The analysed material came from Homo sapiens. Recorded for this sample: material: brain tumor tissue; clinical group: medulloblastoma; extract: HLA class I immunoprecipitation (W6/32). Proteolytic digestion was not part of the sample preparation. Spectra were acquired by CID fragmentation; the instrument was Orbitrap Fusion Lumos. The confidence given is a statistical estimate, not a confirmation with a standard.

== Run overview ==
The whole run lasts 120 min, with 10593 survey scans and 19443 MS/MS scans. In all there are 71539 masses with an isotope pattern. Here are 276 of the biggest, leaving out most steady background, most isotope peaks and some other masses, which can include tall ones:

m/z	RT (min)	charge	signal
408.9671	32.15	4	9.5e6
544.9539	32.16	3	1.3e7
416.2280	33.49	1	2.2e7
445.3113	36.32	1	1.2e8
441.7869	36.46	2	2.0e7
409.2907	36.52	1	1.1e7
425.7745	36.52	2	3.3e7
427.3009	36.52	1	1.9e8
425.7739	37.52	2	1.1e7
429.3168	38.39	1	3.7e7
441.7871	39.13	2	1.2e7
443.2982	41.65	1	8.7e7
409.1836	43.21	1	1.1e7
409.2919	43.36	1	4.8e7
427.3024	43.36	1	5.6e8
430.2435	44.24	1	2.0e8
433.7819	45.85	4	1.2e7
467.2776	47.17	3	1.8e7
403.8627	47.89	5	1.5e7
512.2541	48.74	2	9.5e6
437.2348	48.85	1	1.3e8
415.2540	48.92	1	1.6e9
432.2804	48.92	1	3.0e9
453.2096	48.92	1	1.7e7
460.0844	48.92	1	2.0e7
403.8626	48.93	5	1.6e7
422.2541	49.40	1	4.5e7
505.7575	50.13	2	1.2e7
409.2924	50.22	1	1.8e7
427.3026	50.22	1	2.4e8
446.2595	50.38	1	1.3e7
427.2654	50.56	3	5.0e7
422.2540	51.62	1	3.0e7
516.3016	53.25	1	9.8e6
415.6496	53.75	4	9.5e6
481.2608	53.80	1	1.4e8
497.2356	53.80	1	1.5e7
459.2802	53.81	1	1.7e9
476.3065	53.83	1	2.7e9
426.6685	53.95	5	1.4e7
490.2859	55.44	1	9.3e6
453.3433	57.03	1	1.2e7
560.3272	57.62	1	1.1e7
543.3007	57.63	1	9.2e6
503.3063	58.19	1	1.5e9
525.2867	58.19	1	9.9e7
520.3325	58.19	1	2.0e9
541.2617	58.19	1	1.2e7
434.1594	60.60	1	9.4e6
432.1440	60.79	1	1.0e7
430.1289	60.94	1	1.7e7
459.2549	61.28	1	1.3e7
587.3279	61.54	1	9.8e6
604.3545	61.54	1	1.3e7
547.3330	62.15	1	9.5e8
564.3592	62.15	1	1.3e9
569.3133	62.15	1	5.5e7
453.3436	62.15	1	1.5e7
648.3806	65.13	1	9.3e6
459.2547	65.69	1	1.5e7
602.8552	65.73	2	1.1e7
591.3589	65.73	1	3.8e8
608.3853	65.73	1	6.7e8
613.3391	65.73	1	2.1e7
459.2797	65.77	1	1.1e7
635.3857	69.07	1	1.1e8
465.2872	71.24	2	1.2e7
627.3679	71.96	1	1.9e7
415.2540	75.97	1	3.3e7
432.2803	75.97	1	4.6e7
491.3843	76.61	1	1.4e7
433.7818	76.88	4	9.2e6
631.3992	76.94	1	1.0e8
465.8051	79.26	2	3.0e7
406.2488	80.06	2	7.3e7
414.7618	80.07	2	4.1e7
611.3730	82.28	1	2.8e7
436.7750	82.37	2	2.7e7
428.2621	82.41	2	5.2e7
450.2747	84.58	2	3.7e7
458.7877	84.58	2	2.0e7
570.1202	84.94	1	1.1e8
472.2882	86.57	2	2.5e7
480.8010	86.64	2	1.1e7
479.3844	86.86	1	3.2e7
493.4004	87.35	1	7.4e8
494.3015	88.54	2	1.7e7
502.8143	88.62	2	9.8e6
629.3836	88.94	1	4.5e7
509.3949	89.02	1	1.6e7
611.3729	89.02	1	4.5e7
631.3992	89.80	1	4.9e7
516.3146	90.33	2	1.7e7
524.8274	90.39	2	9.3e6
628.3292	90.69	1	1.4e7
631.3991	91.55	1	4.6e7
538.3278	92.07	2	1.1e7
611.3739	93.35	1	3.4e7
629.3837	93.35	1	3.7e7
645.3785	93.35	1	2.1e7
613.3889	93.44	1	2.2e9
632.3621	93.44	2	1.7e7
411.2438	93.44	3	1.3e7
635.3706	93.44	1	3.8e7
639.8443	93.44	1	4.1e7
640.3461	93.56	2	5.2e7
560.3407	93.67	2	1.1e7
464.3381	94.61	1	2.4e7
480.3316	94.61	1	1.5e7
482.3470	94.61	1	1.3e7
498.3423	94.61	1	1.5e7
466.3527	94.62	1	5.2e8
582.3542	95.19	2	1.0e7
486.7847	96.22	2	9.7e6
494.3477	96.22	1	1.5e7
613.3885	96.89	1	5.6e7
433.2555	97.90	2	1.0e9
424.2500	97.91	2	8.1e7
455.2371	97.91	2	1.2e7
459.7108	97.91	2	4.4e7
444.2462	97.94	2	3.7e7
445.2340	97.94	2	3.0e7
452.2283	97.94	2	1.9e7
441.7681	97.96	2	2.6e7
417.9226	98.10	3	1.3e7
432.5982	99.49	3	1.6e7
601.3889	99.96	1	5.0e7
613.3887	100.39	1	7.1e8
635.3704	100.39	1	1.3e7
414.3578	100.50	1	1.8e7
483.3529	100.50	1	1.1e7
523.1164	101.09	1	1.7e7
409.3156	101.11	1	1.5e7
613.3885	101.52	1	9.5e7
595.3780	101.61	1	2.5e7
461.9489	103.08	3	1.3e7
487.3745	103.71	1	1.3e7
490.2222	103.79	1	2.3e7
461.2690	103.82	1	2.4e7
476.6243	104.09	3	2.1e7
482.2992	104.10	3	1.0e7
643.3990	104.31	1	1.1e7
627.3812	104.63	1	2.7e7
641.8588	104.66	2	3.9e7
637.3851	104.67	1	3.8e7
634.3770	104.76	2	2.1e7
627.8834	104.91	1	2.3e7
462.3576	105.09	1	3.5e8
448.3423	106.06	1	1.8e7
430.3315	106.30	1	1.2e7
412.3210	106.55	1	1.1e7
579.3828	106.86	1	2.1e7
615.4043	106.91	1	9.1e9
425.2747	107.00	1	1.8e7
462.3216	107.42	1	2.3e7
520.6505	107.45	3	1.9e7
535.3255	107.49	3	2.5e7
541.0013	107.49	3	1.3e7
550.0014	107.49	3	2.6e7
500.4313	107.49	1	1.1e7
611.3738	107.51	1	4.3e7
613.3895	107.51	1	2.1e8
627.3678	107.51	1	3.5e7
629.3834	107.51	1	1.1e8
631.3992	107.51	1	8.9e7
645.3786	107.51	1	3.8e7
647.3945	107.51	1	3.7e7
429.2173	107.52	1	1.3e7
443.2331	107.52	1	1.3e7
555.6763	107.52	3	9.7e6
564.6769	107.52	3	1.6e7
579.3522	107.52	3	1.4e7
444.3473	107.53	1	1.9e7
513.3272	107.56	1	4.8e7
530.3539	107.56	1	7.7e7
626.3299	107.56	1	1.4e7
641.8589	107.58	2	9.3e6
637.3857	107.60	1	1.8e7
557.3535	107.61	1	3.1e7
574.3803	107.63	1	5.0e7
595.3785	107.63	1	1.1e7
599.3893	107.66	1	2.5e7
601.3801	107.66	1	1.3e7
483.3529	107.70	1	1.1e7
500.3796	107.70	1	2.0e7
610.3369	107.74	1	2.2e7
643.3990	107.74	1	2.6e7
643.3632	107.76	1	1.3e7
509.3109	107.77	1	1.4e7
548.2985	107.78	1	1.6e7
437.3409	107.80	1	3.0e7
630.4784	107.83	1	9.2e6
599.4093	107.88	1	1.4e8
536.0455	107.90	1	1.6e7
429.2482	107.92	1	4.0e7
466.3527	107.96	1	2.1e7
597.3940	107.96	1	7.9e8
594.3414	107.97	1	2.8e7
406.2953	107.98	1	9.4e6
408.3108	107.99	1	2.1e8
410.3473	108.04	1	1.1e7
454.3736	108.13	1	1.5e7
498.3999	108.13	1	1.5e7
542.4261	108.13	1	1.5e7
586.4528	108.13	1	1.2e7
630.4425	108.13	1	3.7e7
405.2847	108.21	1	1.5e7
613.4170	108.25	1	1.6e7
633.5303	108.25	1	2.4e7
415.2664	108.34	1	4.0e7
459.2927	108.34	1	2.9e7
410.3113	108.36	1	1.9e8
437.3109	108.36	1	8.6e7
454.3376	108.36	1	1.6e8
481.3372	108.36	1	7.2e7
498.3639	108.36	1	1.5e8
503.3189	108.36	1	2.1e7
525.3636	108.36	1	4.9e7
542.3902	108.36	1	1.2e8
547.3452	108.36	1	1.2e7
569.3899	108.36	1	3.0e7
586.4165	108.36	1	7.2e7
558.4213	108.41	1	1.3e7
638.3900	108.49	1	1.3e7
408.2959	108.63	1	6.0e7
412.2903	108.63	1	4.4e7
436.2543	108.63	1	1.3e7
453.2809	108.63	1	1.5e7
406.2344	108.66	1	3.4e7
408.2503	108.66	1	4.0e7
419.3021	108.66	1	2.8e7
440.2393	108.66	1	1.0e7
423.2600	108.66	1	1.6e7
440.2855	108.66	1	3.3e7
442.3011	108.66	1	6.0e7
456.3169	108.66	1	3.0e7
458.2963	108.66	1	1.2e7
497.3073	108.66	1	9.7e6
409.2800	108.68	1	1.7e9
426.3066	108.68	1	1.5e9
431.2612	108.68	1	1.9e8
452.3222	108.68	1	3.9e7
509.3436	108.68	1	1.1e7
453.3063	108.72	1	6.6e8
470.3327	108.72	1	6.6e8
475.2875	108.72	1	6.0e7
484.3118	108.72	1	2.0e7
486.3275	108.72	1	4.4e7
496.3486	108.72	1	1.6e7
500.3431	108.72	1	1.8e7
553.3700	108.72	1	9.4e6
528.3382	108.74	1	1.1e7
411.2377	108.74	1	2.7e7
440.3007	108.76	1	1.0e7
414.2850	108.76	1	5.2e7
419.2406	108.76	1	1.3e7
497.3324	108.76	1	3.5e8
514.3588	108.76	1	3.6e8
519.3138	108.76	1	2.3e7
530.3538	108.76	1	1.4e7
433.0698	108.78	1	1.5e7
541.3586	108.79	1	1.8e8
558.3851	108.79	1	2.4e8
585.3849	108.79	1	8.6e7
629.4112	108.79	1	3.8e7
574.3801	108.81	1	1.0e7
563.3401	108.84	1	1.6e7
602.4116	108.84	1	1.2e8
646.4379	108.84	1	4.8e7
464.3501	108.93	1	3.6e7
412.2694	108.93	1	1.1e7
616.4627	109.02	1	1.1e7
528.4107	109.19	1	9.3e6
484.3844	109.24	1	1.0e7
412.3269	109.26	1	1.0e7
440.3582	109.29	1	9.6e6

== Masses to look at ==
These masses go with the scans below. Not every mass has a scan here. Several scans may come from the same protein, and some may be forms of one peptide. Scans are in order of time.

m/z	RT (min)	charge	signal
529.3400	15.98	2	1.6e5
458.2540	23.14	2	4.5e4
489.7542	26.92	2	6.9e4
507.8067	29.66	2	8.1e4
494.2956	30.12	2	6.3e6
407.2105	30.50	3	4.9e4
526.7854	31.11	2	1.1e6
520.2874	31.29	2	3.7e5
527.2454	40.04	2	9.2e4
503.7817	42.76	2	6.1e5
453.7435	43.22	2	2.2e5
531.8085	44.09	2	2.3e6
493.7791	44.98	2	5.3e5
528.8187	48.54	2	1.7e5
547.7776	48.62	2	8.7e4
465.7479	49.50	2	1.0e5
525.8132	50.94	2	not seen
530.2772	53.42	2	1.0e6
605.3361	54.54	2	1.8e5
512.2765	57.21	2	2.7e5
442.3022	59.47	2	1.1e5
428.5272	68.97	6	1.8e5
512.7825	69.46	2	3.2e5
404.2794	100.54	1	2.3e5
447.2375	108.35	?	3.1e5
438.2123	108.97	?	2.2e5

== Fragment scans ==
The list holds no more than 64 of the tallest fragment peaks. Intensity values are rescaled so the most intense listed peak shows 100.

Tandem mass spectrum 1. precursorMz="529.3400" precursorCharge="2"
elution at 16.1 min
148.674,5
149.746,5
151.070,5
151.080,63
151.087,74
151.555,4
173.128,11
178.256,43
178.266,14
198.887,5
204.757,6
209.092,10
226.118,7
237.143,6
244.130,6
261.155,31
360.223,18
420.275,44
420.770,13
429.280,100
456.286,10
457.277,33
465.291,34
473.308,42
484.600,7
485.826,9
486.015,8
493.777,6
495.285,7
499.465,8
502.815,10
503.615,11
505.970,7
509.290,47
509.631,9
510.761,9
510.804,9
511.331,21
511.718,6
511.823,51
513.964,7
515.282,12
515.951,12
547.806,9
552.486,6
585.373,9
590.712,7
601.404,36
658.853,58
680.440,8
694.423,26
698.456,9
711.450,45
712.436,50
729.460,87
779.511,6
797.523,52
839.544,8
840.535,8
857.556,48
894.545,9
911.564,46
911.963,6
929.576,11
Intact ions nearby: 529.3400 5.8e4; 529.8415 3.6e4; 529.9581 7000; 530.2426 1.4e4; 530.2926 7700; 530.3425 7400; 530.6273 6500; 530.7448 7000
Annotated peaks:
mz,ion
173.128,a2
244.130,y2-17
261.155,y2
360.223,y3
420.770,y7-17(2+)
429.280,y7(2+)
456.286,b8(2+)
457.277,b4
473.308,y4
485.826,y8(2+)
585.373,b5
601.404,y5
680.440,b6-18
698.456,b6
712.436,y6-17
729.460,y6
779.511,b7-18
797.523,b7
840.535,y7-17
857.556,y7
894.545,b8-17
911.564,b8
Proposed sequence: SLKQKLVNK
ID confidence: very high

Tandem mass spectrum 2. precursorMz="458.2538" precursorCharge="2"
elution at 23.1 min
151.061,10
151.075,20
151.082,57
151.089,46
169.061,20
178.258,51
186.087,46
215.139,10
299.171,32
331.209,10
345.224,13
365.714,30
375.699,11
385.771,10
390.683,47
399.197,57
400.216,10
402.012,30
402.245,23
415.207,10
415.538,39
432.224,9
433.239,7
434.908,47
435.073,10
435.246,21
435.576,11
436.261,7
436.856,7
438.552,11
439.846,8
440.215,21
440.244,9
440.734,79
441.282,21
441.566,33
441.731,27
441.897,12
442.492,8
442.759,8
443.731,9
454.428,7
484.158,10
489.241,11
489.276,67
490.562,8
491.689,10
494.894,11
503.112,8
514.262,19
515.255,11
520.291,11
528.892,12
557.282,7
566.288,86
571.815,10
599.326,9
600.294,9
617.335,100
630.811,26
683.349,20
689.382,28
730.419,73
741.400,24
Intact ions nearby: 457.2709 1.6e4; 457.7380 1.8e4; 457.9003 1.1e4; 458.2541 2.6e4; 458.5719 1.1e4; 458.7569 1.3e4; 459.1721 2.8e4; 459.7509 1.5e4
Annotated peaks:
mz,ion
169.061,b2-17
186.087,b2
299.171,b3
331.209,y3
365.714,y7(2+)
400.216,LQSA internal
402.245,y4
489.276,y5
514.262,b5
599.326,y6-18
617.335,y6
730.419,y7
741.400,b7
Proposed sequence: GQLQSARGV
ID confidence: very high

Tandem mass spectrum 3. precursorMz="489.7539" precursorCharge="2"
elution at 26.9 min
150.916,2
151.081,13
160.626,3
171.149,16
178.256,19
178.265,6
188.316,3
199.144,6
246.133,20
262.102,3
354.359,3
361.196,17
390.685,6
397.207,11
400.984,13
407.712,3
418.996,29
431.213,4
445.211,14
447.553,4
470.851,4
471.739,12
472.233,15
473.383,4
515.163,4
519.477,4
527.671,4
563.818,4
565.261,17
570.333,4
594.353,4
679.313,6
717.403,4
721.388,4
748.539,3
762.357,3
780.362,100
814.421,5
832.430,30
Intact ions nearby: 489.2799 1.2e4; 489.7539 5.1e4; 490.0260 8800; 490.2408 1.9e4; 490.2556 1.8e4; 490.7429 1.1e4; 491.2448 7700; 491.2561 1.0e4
Annotated peaks:
mz,ion
171.149,a2
199.144,b2
262.102,y2
390.685,y6(2+)
397.207,b4-17
407.712,b7-18(2+)
431.213,y7-18(2+)
570.333,b5
679.313,y5
717.403,b6
762.357,y6-18
780.362,y6
814.421,b7-18
832.430,b7
Proposed sequence: VVTNRFDQ
ID confidence: high

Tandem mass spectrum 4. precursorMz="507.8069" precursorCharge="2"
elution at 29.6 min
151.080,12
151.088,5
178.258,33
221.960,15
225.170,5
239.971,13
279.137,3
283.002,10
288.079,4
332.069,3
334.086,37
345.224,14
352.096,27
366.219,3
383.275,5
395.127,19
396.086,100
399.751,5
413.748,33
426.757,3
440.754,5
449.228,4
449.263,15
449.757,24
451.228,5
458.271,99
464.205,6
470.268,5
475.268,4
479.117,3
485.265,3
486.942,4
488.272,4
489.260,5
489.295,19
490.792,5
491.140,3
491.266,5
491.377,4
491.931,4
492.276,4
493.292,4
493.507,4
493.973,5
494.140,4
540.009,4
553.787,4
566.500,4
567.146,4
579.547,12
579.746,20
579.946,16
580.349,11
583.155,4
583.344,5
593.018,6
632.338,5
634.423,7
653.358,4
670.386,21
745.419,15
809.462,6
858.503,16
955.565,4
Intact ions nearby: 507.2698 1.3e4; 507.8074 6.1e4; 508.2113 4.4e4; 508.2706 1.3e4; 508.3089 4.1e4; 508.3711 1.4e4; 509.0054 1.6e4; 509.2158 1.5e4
Annotated peaks:
mz,ion
345.224,y3
383.275,b3
413.748,b7(2+)
440.754,b8-17(2+)
449.263,b8(2+)
632.338,y6
653.358,b6-17
670.386,b6
745.419,y7
809.462,b7-17
858.503,y8
Proposed sequence: RLLSAERAV
ID confidence: very high

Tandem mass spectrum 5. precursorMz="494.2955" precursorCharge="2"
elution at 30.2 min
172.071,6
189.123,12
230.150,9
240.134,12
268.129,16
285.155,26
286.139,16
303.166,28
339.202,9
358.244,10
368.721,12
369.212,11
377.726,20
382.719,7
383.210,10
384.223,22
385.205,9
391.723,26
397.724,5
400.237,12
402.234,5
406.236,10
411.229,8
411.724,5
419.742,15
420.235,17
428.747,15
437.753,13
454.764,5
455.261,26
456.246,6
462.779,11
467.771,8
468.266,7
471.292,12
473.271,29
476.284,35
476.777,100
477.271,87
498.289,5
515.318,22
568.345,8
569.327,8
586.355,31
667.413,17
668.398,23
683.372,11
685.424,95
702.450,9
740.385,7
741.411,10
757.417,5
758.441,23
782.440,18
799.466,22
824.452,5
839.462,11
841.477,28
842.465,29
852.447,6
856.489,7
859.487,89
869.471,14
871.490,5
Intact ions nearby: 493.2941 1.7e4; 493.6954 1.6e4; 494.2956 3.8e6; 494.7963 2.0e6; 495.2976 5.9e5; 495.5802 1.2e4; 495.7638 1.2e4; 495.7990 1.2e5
Annotated peaks:
mz,ion
172.071,NG internal
189.123,y2
230.150,b2
285.155,y3-18
286.139,y3-17
303.166,y3
358.244,b3
384.223,y4-18
385.205,y4-17
391.723,b7-17(2+)
400.237,b7(2+)
402.234,y4
419.742,b8-18(2+)
420.235,b8-17(2+)
428.747,b8(2+)
455.261,b4-18
456.246,b4-17
473.271,b4
498.289,y5-17
515.318,y5
568.345,b5-18
569.327,b5-17
586.355,b5
667.413,b6-18
668.398,b6-17
685.424,b6
741.411,y7-17
758.441,y7
782.440,b7-17
799.466,b7
839.462,b8-17
841.477,y8-18
842.465,y8-17
856.489,b8
859.487,y8
Proposed sequence: KTKDIVNGL
ID confidence: very high

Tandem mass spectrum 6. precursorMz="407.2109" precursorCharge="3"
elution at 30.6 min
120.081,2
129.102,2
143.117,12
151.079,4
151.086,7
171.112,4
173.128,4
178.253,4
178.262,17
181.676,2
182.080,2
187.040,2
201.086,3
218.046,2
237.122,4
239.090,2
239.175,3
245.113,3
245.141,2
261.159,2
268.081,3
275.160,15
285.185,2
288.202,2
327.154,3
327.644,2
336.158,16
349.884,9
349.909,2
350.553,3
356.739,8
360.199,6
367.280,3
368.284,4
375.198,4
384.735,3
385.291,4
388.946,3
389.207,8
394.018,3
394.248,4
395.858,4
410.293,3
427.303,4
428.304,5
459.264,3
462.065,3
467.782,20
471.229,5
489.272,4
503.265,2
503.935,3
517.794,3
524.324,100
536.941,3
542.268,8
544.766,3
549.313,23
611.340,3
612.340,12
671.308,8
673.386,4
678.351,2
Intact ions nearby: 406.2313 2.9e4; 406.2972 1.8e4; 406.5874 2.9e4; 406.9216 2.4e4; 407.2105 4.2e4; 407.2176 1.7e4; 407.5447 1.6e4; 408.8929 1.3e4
Annotated peaks:
mz,ion
120.081,imm F
275.160,y4(2+)
288.202,y2
327.154,b6-18(2+)
327.644,b6-17(2+)
336.158,b6(2+)
375.198,y6(2+)
471.229,b4
542.268,b5
544.766,b9(2+)
549.313,y4
671.308,b6
678.351,y5
Proposed sequence: RQGEAEFNRI
ID confidence: very high

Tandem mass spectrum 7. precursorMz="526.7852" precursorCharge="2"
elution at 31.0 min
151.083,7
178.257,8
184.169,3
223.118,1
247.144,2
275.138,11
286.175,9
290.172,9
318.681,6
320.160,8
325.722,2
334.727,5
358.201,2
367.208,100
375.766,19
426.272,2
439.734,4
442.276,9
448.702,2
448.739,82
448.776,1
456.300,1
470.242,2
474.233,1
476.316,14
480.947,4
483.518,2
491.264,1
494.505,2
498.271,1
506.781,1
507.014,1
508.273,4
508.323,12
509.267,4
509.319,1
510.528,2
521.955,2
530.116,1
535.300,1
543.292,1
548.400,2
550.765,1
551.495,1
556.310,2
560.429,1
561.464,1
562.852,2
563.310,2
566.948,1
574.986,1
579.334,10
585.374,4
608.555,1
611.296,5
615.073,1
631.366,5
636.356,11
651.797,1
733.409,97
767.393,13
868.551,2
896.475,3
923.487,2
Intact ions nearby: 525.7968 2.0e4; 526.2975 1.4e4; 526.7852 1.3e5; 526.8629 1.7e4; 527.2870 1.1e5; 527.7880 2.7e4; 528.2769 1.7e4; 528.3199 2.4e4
Annotated peaks:
mz,ion
286.175,y3
290.172,y5(2+)
318.681,y6(2+)
320.160,b3
367.208,y7(2+)
442.276,y4
448.739,y8(2+)
474.233,b5
498.271,y9(2+)
579.334,y5
611.296,b6
636.356,y6
733.409,y7
767.393,b7
896.475,y8
Proposed sequence: GVYPGHRPGL
ID confidence: very high

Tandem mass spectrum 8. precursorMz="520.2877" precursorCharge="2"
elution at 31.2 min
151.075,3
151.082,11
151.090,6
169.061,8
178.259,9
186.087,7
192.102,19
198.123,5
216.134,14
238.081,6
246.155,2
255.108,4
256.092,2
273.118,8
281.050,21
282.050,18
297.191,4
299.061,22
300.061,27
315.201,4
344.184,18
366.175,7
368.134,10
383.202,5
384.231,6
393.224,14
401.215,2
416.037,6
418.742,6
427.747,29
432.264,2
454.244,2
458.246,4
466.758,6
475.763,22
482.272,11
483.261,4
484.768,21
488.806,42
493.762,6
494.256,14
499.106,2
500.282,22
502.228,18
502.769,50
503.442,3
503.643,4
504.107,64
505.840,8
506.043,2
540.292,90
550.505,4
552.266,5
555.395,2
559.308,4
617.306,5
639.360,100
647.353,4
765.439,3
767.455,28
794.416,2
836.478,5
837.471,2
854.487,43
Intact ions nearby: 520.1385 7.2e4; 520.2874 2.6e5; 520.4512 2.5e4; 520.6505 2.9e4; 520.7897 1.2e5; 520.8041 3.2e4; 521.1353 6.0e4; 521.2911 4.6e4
Annotated peaks:
mz,ion
169.061,b2-17
186.087,b2
198.123,SK-18 internal
216.134,SK internal
246.155,y2
255.108,b3-18
256.092,b3-17
273.118,b3
297.191,SKV-18 internal
315.201,SKV internal
383.202,b4-18
384.231,y6(2+)
393.224,y3
401.215,b4
418.742,y7-18(2+)
427.747,y7(2+)
466.758,b8-18(2+)
475.763,b8(2+)
482.272,b5-18
500.282,b5
540.292,y4
639.360,y5
647.353,b6
767.455,y6
794.416,b7
836.478,y7-18
854.487,y7
Proposed sequence: GQSKVFFRA
ID confidence: very high

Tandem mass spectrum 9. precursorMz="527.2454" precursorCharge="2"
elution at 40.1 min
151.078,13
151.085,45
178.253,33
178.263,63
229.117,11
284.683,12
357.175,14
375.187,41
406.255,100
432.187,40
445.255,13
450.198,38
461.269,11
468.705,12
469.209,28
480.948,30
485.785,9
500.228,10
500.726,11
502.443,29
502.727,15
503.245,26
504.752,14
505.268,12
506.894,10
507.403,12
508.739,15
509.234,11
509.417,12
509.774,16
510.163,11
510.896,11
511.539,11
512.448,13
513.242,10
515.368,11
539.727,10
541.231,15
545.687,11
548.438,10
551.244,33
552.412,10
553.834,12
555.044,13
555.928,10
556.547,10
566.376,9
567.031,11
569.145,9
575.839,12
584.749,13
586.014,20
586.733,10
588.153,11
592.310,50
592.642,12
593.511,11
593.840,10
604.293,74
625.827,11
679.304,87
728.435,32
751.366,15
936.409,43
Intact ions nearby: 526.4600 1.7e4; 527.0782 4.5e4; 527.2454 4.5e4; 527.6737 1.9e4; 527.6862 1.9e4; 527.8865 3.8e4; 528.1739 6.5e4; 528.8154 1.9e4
Annotated peaks:
mz,ion
229.117,y2-17
357.175,y3-18
375.187,y3
432.187,b4-18
450.198,b4
503.245,y4
551.244,b5
604.293,y5
679.304,b6
751.366,y6
936.409,b8
Proposed sequence: SQSFTQEQV
ID confidence: very high

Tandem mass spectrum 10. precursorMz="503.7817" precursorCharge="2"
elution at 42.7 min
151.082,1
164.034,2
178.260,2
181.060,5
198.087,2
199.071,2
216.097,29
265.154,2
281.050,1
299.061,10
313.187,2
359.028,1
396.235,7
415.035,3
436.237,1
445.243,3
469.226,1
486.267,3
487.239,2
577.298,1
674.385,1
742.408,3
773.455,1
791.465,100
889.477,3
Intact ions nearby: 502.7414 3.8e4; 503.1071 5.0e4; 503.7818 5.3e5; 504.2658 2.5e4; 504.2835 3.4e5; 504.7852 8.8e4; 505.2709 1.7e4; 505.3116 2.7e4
Annotated peaks:
mz,ion
198.087,b2-18
199.071,b2-17
216.097,b2
265.154,y2
313.187,PSK internal
396.235,y7(2+)
436.237,b8-18(2+)
445.243,b8(2+)
674.385,PSKTLF internal
742.408,b7
773.455,y7-18
791.465,y7
889.477,b8
Proposed sequence: SQPSKTLFV
ID confidence: high

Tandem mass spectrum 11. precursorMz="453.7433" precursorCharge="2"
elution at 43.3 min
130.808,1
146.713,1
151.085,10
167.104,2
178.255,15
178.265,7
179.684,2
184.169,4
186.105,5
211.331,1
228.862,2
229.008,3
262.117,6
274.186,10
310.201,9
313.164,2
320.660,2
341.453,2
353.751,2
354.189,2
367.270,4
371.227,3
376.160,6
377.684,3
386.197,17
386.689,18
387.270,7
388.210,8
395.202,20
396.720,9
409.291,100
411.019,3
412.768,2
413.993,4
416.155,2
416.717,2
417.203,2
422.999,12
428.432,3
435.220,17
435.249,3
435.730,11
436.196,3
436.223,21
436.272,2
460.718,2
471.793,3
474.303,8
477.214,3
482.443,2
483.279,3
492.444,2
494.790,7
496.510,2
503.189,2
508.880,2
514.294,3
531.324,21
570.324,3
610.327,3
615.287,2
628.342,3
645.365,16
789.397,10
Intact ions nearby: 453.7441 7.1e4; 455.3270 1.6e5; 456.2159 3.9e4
Annotated peaks:
mz,ion
262.117,b3
274.186,y2
376.160,b4
386.197,b8-18(2+)
386.689,b8-17(2+)
387.270,y3
388.210,y7-17(2+)
395.202,b8(2+)
396.720,y7(2+)
416.155,b5-17
416.717,y8-17(2+)
474.303,y4
503.189,b6-17
514.294,y5-17
531.324,y5
615.287,b7-18
628.342,y6-17
645.365,y6
789.397,b8
Proposed sequence: GGFNGSLRV
ID confidence: very high

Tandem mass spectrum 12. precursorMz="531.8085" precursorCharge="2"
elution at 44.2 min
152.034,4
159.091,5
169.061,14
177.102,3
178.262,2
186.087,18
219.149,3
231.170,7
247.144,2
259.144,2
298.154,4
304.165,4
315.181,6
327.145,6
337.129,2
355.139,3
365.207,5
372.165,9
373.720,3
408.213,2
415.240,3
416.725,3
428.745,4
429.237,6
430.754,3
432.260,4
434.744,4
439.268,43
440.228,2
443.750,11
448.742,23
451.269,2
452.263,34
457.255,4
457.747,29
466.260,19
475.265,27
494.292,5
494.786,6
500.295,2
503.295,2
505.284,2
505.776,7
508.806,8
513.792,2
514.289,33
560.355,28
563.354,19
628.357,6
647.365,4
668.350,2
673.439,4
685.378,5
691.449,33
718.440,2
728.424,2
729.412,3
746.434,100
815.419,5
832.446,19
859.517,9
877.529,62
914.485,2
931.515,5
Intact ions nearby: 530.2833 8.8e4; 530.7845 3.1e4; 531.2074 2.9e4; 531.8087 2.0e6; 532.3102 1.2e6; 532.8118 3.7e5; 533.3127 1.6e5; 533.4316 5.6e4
Annotated peaks:
mz,ion
159.091,imm W
169.061,b2-17
186.087,b2
219.149,FV-28 internal
231.170,y2
247.144,FV internal
304.165,GFV internal
315.181,WK internal
355.139,b3-17
372.165,b3
408.213,b7-17(2+)
416.725,b7(2+)
430.754,y7-17(2+)
432.260,KGFV internal
439.268,y7(2+)
457.255,b8-18(2+)
457.747,b8-17(2+)
466.260,b8(2+)
494.786,y8-17(2+)
500.295,WKKG internal
503.295,y8(2+)
563.354,y5
628.357,b5
668.350,b6-17
685.378,b6
691.449,y6
815.419,b7-17
832.446,b7
877.529,y7
914.485,b8-17
931.515,b8
Proposed sequence: GQWKKGFVL
ID confidence: very high

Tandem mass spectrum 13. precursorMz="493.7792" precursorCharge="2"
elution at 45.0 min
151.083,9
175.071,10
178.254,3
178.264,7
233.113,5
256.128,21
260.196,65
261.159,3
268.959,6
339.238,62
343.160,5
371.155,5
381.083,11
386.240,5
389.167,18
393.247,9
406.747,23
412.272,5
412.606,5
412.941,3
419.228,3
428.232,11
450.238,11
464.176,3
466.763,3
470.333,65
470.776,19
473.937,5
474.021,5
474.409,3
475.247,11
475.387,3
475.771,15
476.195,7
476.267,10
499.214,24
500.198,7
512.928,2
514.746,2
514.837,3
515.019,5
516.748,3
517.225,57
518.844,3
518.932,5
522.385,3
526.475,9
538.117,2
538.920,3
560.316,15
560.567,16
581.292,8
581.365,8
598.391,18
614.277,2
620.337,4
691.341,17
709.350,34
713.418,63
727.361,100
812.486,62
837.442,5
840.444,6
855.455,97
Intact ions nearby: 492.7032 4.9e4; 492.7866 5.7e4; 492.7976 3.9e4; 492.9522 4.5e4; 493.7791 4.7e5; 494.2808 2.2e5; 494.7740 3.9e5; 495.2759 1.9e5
Annotated peaks:
mz,ion
175.071,b2
256.128,b3-18
260.196,y2
339.238,PLK internal
343.160,VDQ internal
371.155,b4-18
389.167,b4
406.747,y7(2+)
419.228,b8-18(2+)
428.232,b8(2+)
470.333,y4
499.214,b5-18
500.198,b5-17
517.225,b5
581.365,y5-17
598.391,y5
614.277,b6
709.350,b7-18
713.418,y6
727.361,b7
812.486,y7
837.442,b8-18
855.455,b8
Proposed sequence: SSVDQPLKI
ID confidence: very high

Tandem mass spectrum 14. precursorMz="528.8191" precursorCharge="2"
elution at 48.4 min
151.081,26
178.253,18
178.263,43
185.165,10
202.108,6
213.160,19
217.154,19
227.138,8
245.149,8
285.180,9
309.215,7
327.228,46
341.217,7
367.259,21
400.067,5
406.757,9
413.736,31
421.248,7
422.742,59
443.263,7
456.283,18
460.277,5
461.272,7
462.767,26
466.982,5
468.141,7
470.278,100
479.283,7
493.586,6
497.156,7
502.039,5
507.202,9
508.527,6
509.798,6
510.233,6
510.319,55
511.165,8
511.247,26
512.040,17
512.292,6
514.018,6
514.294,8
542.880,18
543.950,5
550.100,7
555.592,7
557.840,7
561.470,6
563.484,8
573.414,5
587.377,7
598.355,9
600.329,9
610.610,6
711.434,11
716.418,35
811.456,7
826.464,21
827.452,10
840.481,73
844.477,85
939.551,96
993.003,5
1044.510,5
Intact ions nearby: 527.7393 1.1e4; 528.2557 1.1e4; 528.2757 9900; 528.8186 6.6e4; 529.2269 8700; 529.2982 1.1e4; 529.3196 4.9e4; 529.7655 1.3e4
Annotated peaks:
mz,ion
185.165,a2
213.160,b2
217.154,y2
341.217,b3
413.736,y7-18(2+)
422.742,y7(2+)
461.272,b8-18(2+)
470.278,b8(2+)
479.283,y8(2+)
587.377,y5
598.355,b5
711.434,b6
716.418,y6
826.464,y7-18
827.452,y7-17
840.481,b7
844.477,y7
939.551,b8
Proposed sequence: VLQEKIEVV
ID confidence: very high

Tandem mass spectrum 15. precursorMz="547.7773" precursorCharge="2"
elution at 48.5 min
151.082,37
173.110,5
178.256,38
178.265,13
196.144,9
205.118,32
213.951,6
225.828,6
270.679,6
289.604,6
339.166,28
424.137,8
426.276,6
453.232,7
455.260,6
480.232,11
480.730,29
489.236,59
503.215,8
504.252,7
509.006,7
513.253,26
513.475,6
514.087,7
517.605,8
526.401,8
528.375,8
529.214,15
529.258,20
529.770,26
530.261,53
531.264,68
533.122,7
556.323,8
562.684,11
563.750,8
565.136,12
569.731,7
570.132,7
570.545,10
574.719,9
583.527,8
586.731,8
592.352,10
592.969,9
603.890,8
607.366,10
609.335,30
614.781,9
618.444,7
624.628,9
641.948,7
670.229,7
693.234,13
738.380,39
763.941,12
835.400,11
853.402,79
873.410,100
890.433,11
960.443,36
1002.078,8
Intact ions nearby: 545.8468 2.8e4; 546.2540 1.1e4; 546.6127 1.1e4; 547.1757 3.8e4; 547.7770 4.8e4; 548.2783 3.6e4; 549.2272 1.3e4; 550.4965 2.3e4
Annotated peaks:
mz,ion
205.118,y2
339.166,b3-18
453.232,y4
480.232,b8-18(2+)
489.236,b8(2+)
609.335,y5
738.380,y6
835.400,y7-18
853.402,y7
873.410,b7-17
890.433,b7
960.443,b8-17
Proposed sequence: QLDERTFSV
ID confidence: very high

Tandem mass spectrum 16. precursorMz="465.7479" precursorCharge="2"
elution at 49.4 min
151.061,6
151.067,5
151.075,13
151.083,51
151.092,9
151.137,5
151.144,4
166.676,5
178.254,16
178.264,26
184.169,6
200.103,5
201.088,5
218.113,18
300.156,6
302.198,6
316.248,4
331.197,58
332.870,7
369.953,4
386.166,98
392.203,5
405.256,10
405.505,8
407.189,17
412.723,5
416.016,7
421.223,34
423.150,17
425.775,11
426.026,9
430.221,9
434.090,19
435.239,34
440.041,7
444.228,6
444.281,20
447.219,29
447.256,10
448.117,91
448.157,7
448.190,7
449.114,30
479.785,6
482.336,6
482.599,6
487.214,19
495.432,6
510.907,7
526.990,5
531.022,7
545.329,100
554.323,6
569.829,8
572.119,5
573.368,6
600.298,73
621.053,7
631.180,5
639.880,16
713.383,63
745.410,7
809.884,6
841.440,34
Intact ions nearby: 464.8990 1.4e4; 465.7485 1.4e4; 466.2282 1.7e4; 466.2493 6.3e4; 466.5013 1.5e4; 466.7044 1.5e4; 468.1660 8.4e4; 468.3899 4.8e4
Annotated peaks:
mz,ion
200.103,y2-18
201.088,y2-17
218.113,y2
331.197,y3
386.166,b4
444.281,y4
487.214,b5
545.329,y5
600.298,b6
713.383,b7
745.410,y7
841.440,b8
Proposed sequence: GQAETLLQA
ID confidence: very high

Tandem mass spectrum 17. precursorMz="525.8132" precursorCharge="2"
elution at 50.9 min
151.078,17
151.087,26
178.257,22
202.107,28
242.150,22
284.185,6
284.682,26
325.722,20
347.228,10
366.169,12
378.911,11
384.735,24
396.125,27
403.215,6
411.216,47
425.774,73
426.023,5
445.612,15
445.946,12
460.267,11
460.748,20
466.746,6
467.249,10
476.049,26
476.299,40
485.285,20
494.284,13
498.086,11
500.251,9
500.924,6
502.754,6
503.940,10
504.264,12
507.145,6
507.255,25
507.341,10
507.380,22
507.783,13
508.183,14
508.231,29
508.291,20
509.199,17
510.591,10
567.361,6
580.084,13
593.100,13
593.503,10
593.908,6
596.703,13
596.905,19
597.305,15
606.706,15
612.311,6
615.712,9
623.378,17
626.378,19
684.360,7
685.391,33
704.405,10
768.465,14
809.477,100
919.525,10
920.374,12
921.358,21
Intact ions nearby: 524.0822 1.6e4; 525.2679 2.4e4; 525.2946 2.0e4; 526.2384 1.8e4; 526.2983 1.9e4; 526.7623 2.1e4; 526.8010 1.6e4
Annotated peaks:
mz,ion
242.150,b2
347.228,y3
460.267,b8(2+)
623.378,y5
704.405,b6
809.477,y7
919.525,b8
Proposed sequence: IQSVYISKI
ID confidence: high

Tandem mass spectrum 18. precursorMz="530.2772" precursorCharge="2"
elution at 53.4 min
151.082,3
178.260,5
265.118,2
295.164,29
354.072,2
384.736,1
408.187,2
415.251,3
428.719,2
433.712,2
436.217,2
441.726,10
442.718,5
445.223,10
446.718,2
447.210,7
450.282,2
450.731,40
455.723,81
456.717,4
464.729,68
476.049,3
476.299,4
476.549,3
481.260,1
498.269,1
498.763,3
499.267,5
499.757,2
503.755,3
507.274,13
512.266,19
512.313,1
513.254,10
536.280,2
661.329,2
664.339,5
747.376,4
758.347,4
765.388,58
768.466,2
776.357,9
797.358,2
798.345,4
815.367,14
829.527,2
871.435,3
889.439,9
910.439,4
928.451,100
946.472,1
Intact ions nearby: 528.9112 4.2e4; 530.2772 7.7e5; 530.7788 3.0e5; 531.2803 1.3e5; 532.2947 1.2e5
Annotated peaks:
mz,ion
265.118,TY internal
295.164,y2
436.217,y7-18(2+)
445.223,y7(2+)
455.723,b8-18(2+)
464.729,b8(2+)
536.280,b5
661.329,y5
664.339,b6
747.376,b7-18
758.347,y6-18
765.388,b7
776.357,y6
871.435,y7-18
889.439,y7
910.439,b8-18
928.451,b8
Proposed sequence: GLIDHQTYL
ID confidence: very high

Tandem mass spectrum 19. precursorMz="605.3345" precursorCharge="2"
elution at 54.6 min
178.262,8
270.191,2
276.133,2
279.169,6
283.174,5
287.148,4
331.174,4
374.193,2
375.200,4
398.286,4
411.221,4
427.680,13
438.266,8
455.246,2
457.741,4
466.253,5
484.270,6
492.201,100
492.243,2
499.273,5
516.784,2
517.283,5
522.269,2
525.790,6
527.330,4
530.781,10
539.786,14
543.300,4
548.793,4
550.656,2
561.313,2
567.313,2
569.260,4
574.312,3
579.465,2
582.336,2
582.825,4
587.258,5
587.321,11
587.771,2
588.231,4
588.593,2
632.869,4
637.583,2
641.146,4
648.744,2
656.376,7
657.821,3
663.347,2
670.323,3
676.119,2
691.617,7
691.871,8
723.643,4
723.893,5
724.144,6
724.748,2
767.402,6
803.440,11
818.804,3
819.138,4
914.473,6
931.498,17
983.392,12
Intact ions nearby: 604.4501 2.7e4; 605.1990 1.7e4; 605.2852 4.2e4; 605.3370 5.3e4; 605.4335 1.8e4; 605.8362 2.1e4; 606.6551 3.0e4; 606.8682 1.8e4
Annotated peaks:
mz,ion
270.191,b2
279.169,y2
398.286,b3
457.741,b7-17(2+)
466.253,b7(2+)
527.330,b4
530.781,b8-18(2+)
539.786,b8(2+)
656.376,b5
803.440,b6
914.473,b7-17
931.498,b7
Proposed sequence: RIKEEFQFL
ID confidence: very high

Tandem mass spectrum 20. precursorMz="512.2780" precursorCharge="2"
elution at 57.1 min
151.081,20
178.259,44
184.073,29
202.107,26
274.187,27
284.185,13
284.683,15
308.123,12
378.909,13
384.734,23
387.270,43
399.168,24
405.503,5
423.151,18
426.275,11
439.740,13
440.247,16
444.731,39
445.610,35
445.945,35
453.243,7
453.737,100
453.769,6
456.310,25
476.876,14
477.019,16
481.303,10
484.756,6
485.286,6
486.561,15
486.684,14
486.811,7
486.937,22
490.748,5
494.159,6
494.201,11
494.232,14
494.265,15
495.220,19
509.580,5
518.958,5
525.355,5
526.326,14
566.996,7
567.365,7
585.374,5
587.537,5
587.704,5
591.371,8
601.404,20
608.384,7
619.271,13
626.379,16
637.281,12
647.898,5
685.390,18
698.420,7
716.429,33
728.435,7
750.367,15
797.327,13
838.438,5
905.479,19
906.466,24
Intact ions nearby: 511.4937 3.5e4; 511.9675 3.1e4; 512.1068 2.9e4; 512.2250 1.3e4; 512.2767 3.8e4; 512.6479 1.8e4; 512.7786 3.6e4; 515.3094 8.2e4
Annotated peaks:
mz,ion
274.187,y2
308.123,b3
387.270,y3
423.151,b4
440.247,y7(2+)
444.731,b8-18(2+)
453.737,b8(2+)
601.404,y5
619.271,b6-18
637.281,b6
698.420,y6-18
716.429,y6
750.367,b7
906.466,b8
Proposed sequence: SGYDTILRV
ID confidence: very high

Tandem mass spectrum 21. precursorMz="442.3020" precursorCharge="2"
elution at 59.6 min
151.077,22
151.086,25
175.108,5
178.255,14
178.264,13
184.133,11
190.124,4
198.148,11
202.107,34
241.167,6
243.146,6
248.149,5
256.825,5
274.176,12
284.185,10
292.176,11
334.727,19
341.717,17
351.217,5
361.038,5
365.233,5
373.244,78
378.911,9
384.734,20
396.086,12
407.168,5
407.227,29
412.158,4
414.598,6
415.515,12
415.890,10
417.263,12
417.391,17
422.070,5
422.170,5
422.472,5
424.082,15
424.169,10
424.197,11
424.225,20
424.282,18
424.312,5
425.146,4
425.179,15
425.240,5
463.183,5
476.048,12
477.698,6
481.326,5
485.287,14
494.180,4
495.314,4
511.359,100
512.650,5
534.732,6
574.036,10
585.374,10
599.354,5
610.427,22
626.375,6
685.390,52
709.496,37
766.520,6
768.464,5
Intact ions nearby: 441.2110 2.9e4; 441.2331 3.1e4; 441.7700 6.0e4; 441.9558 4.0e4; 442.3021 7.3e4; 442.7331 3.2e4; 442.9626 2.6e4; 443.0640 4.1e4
Annotated peaks:
mz,ion
175.108,y2
274.176,y3
373.244,y4
511.359,b5
610.427,b6
709.496,b7
766.520,b8
Proposed sequence: KVLGIVVGV
ID confidence: very high

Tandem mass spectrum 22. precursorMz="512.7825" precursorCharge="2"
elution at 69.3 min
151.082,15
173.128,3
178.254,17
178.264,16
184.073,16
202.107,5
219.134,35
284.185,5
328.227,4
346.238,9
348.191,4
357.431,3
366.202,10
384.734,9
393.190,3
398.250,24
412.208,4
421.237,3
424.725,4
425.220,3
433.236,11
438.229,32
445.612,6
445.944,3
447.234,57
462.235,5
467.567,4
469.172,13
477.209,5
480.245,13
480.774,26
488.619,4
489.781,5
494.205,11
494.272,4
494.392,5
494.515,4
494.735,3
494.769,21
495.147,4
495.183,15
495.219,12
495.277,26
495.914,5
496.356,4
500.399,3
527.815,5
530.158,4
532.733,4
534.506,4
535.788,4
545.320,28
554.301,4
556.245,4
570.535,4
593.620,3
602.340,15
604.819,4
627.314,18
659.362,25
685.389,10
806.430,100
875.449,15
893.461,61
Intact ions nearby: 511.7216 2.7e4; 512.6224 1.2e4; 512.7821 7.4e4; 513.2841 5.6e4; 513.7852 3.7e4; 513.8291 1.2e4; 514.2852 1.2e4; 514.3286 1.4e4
Annotated peaks:
mz,ion
219.134,y2
348.191,y3-18
366.202,y3
398.250,b3
438.229,b8-18(2+)
447.234,b8(2+)
462.235,y5-18
480.245,y5
545.320,b4
602.340,b5
627.314,y6
659.362,b6
806.430,b7
875.449,b8-18
893.461,b8
Proposed sequence: RQLFGGFSI
ID confidence: very high

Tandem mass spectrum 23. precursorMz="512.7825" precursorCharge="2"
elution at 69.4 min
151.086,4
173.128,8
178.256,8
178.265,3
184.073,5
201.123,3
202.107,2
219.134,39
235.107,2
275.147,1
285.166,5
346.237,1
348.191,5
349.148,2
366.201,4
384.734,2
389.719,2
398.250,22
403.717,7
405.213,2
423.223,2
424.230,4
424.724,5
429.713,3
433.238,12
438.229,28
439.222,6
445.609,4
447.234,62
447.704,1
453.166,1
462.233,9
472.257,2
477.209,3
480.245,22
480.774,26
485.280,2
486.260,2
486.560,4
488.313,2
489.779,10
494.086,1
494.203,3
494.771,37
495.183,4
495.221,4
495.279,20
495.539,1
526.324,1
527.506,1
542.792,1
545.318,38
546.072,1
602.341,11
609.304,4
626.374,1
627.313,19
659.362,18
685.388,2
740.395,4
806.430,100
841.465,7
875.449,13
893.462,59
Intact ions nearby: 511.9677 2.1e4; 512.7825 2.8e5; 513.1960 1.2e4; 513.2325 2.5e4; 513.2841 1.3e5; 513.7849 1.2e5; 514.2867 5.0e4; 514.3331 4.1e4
Same precursor as scan 22 and at about the same time. Shared peaks include that scan's b6, b7, b8, b8(2+), y2, y3, y5 and y6.
Annotated peaks:
mz,ion
201.123,y2-18
219.134,y2
235.107,FS internal
285.166,b2
348.191,y3-18
349.148,GGFS internal
366.201,y3
398.250,b3
403.717,b7(2+)
405.213,y4-18
423.223,y4
438.229,b8-18(2+)
447.234,b8(2+)
462.233,y5-18
480.245,y5
545.318,b4
602.341,b5
609.304,y6-18
627.313,y6
659.362,b6
740.395,y7
806.430,b7
875.449,b8-18
893.462,b8
Proposed sequence: RQLFGGFSI
ID confidence: very high

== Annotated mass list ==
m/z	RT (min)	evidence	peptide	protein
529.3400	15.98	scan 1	SLKQKLVNK	SLFN5
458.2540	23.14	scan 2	GQLQSARGV	LMCD1
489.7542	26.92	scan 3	VVTNRFDQ	SERBP1
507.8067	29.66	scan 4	RLLSAERAV	PLEC
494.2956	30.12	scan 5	KTKDIVNGL	CAPZB
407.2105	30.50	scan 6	RQGEAEFNRI	ACTN4
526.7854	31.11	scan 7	GVYPGHRPGL	TNS2
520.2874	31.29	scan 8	GQSKVFFRA	MYH9
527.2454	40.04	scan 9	SQSFTQEQV	CTNNB1
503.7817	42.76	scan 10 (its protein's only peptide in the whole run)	SQPSKTLFV	NCL (rests on one peptide)
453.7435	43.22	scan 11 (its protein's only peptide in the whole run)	GGFNGSLRV	KLHL3 (or a close relative) (rests on one peptide)
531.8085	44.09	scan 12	GQWKKGFVL	SERBP1
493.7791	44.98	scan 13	SSVDQPLKI	CAPZB
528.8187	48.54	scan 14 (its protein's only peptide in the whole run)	VLQEKIEVV	SLMAP (rests on one peptide)
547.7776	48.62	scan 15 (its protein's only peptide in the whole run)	QLDERTFSV	GLDN (rests on one peptide)
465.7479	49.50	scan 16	GQAETLLQA	PTPN6
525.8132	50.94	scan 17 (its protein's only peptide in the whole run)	IQSVYISKI	XRCC6 (rests on one peptide)
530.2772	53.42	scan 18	GLIDHQTYL	PLEC
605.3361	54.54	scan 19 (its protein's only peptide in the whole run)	RIKEEFQFL	TLE1 (or a close relative) (rests on one peptide)
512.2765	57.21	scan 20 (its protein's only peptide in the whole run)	SGYDTILRV	GUCY1B1 (rests on one peptide)
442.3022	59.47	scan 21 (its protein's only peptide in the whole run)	KVLGIVVGV	CNOT1 (rests on one peptide)
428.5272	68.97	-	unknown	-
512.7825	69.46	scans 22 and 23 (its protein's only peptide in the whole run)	RQLFGGFSI	ATP1A2 (or a close relative) (rests on one peptide)
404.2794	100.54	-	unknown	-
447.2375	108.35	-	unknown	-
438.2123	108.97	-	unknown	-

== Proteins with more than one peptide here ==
- Scans 3 and 12: 2 peptides of SERPINE1 mRNA-binding protein 1 (SERBP1, Q8NC51). These scans cover residues 12-19 and 317-325 of its 408 residues.
- Scans 4 and 18: 2 peptides of Plectin (PLEC, Q15149). These scans cover residues 3897-3905 and 4298-4306 of its 4684 residues.
- Scans 5 and 13: 2 peptides of F-actin-capping protein subunit beta (CAPZB, P47756). These scans cover residues 41-49 and 235-243 of its 272 residues.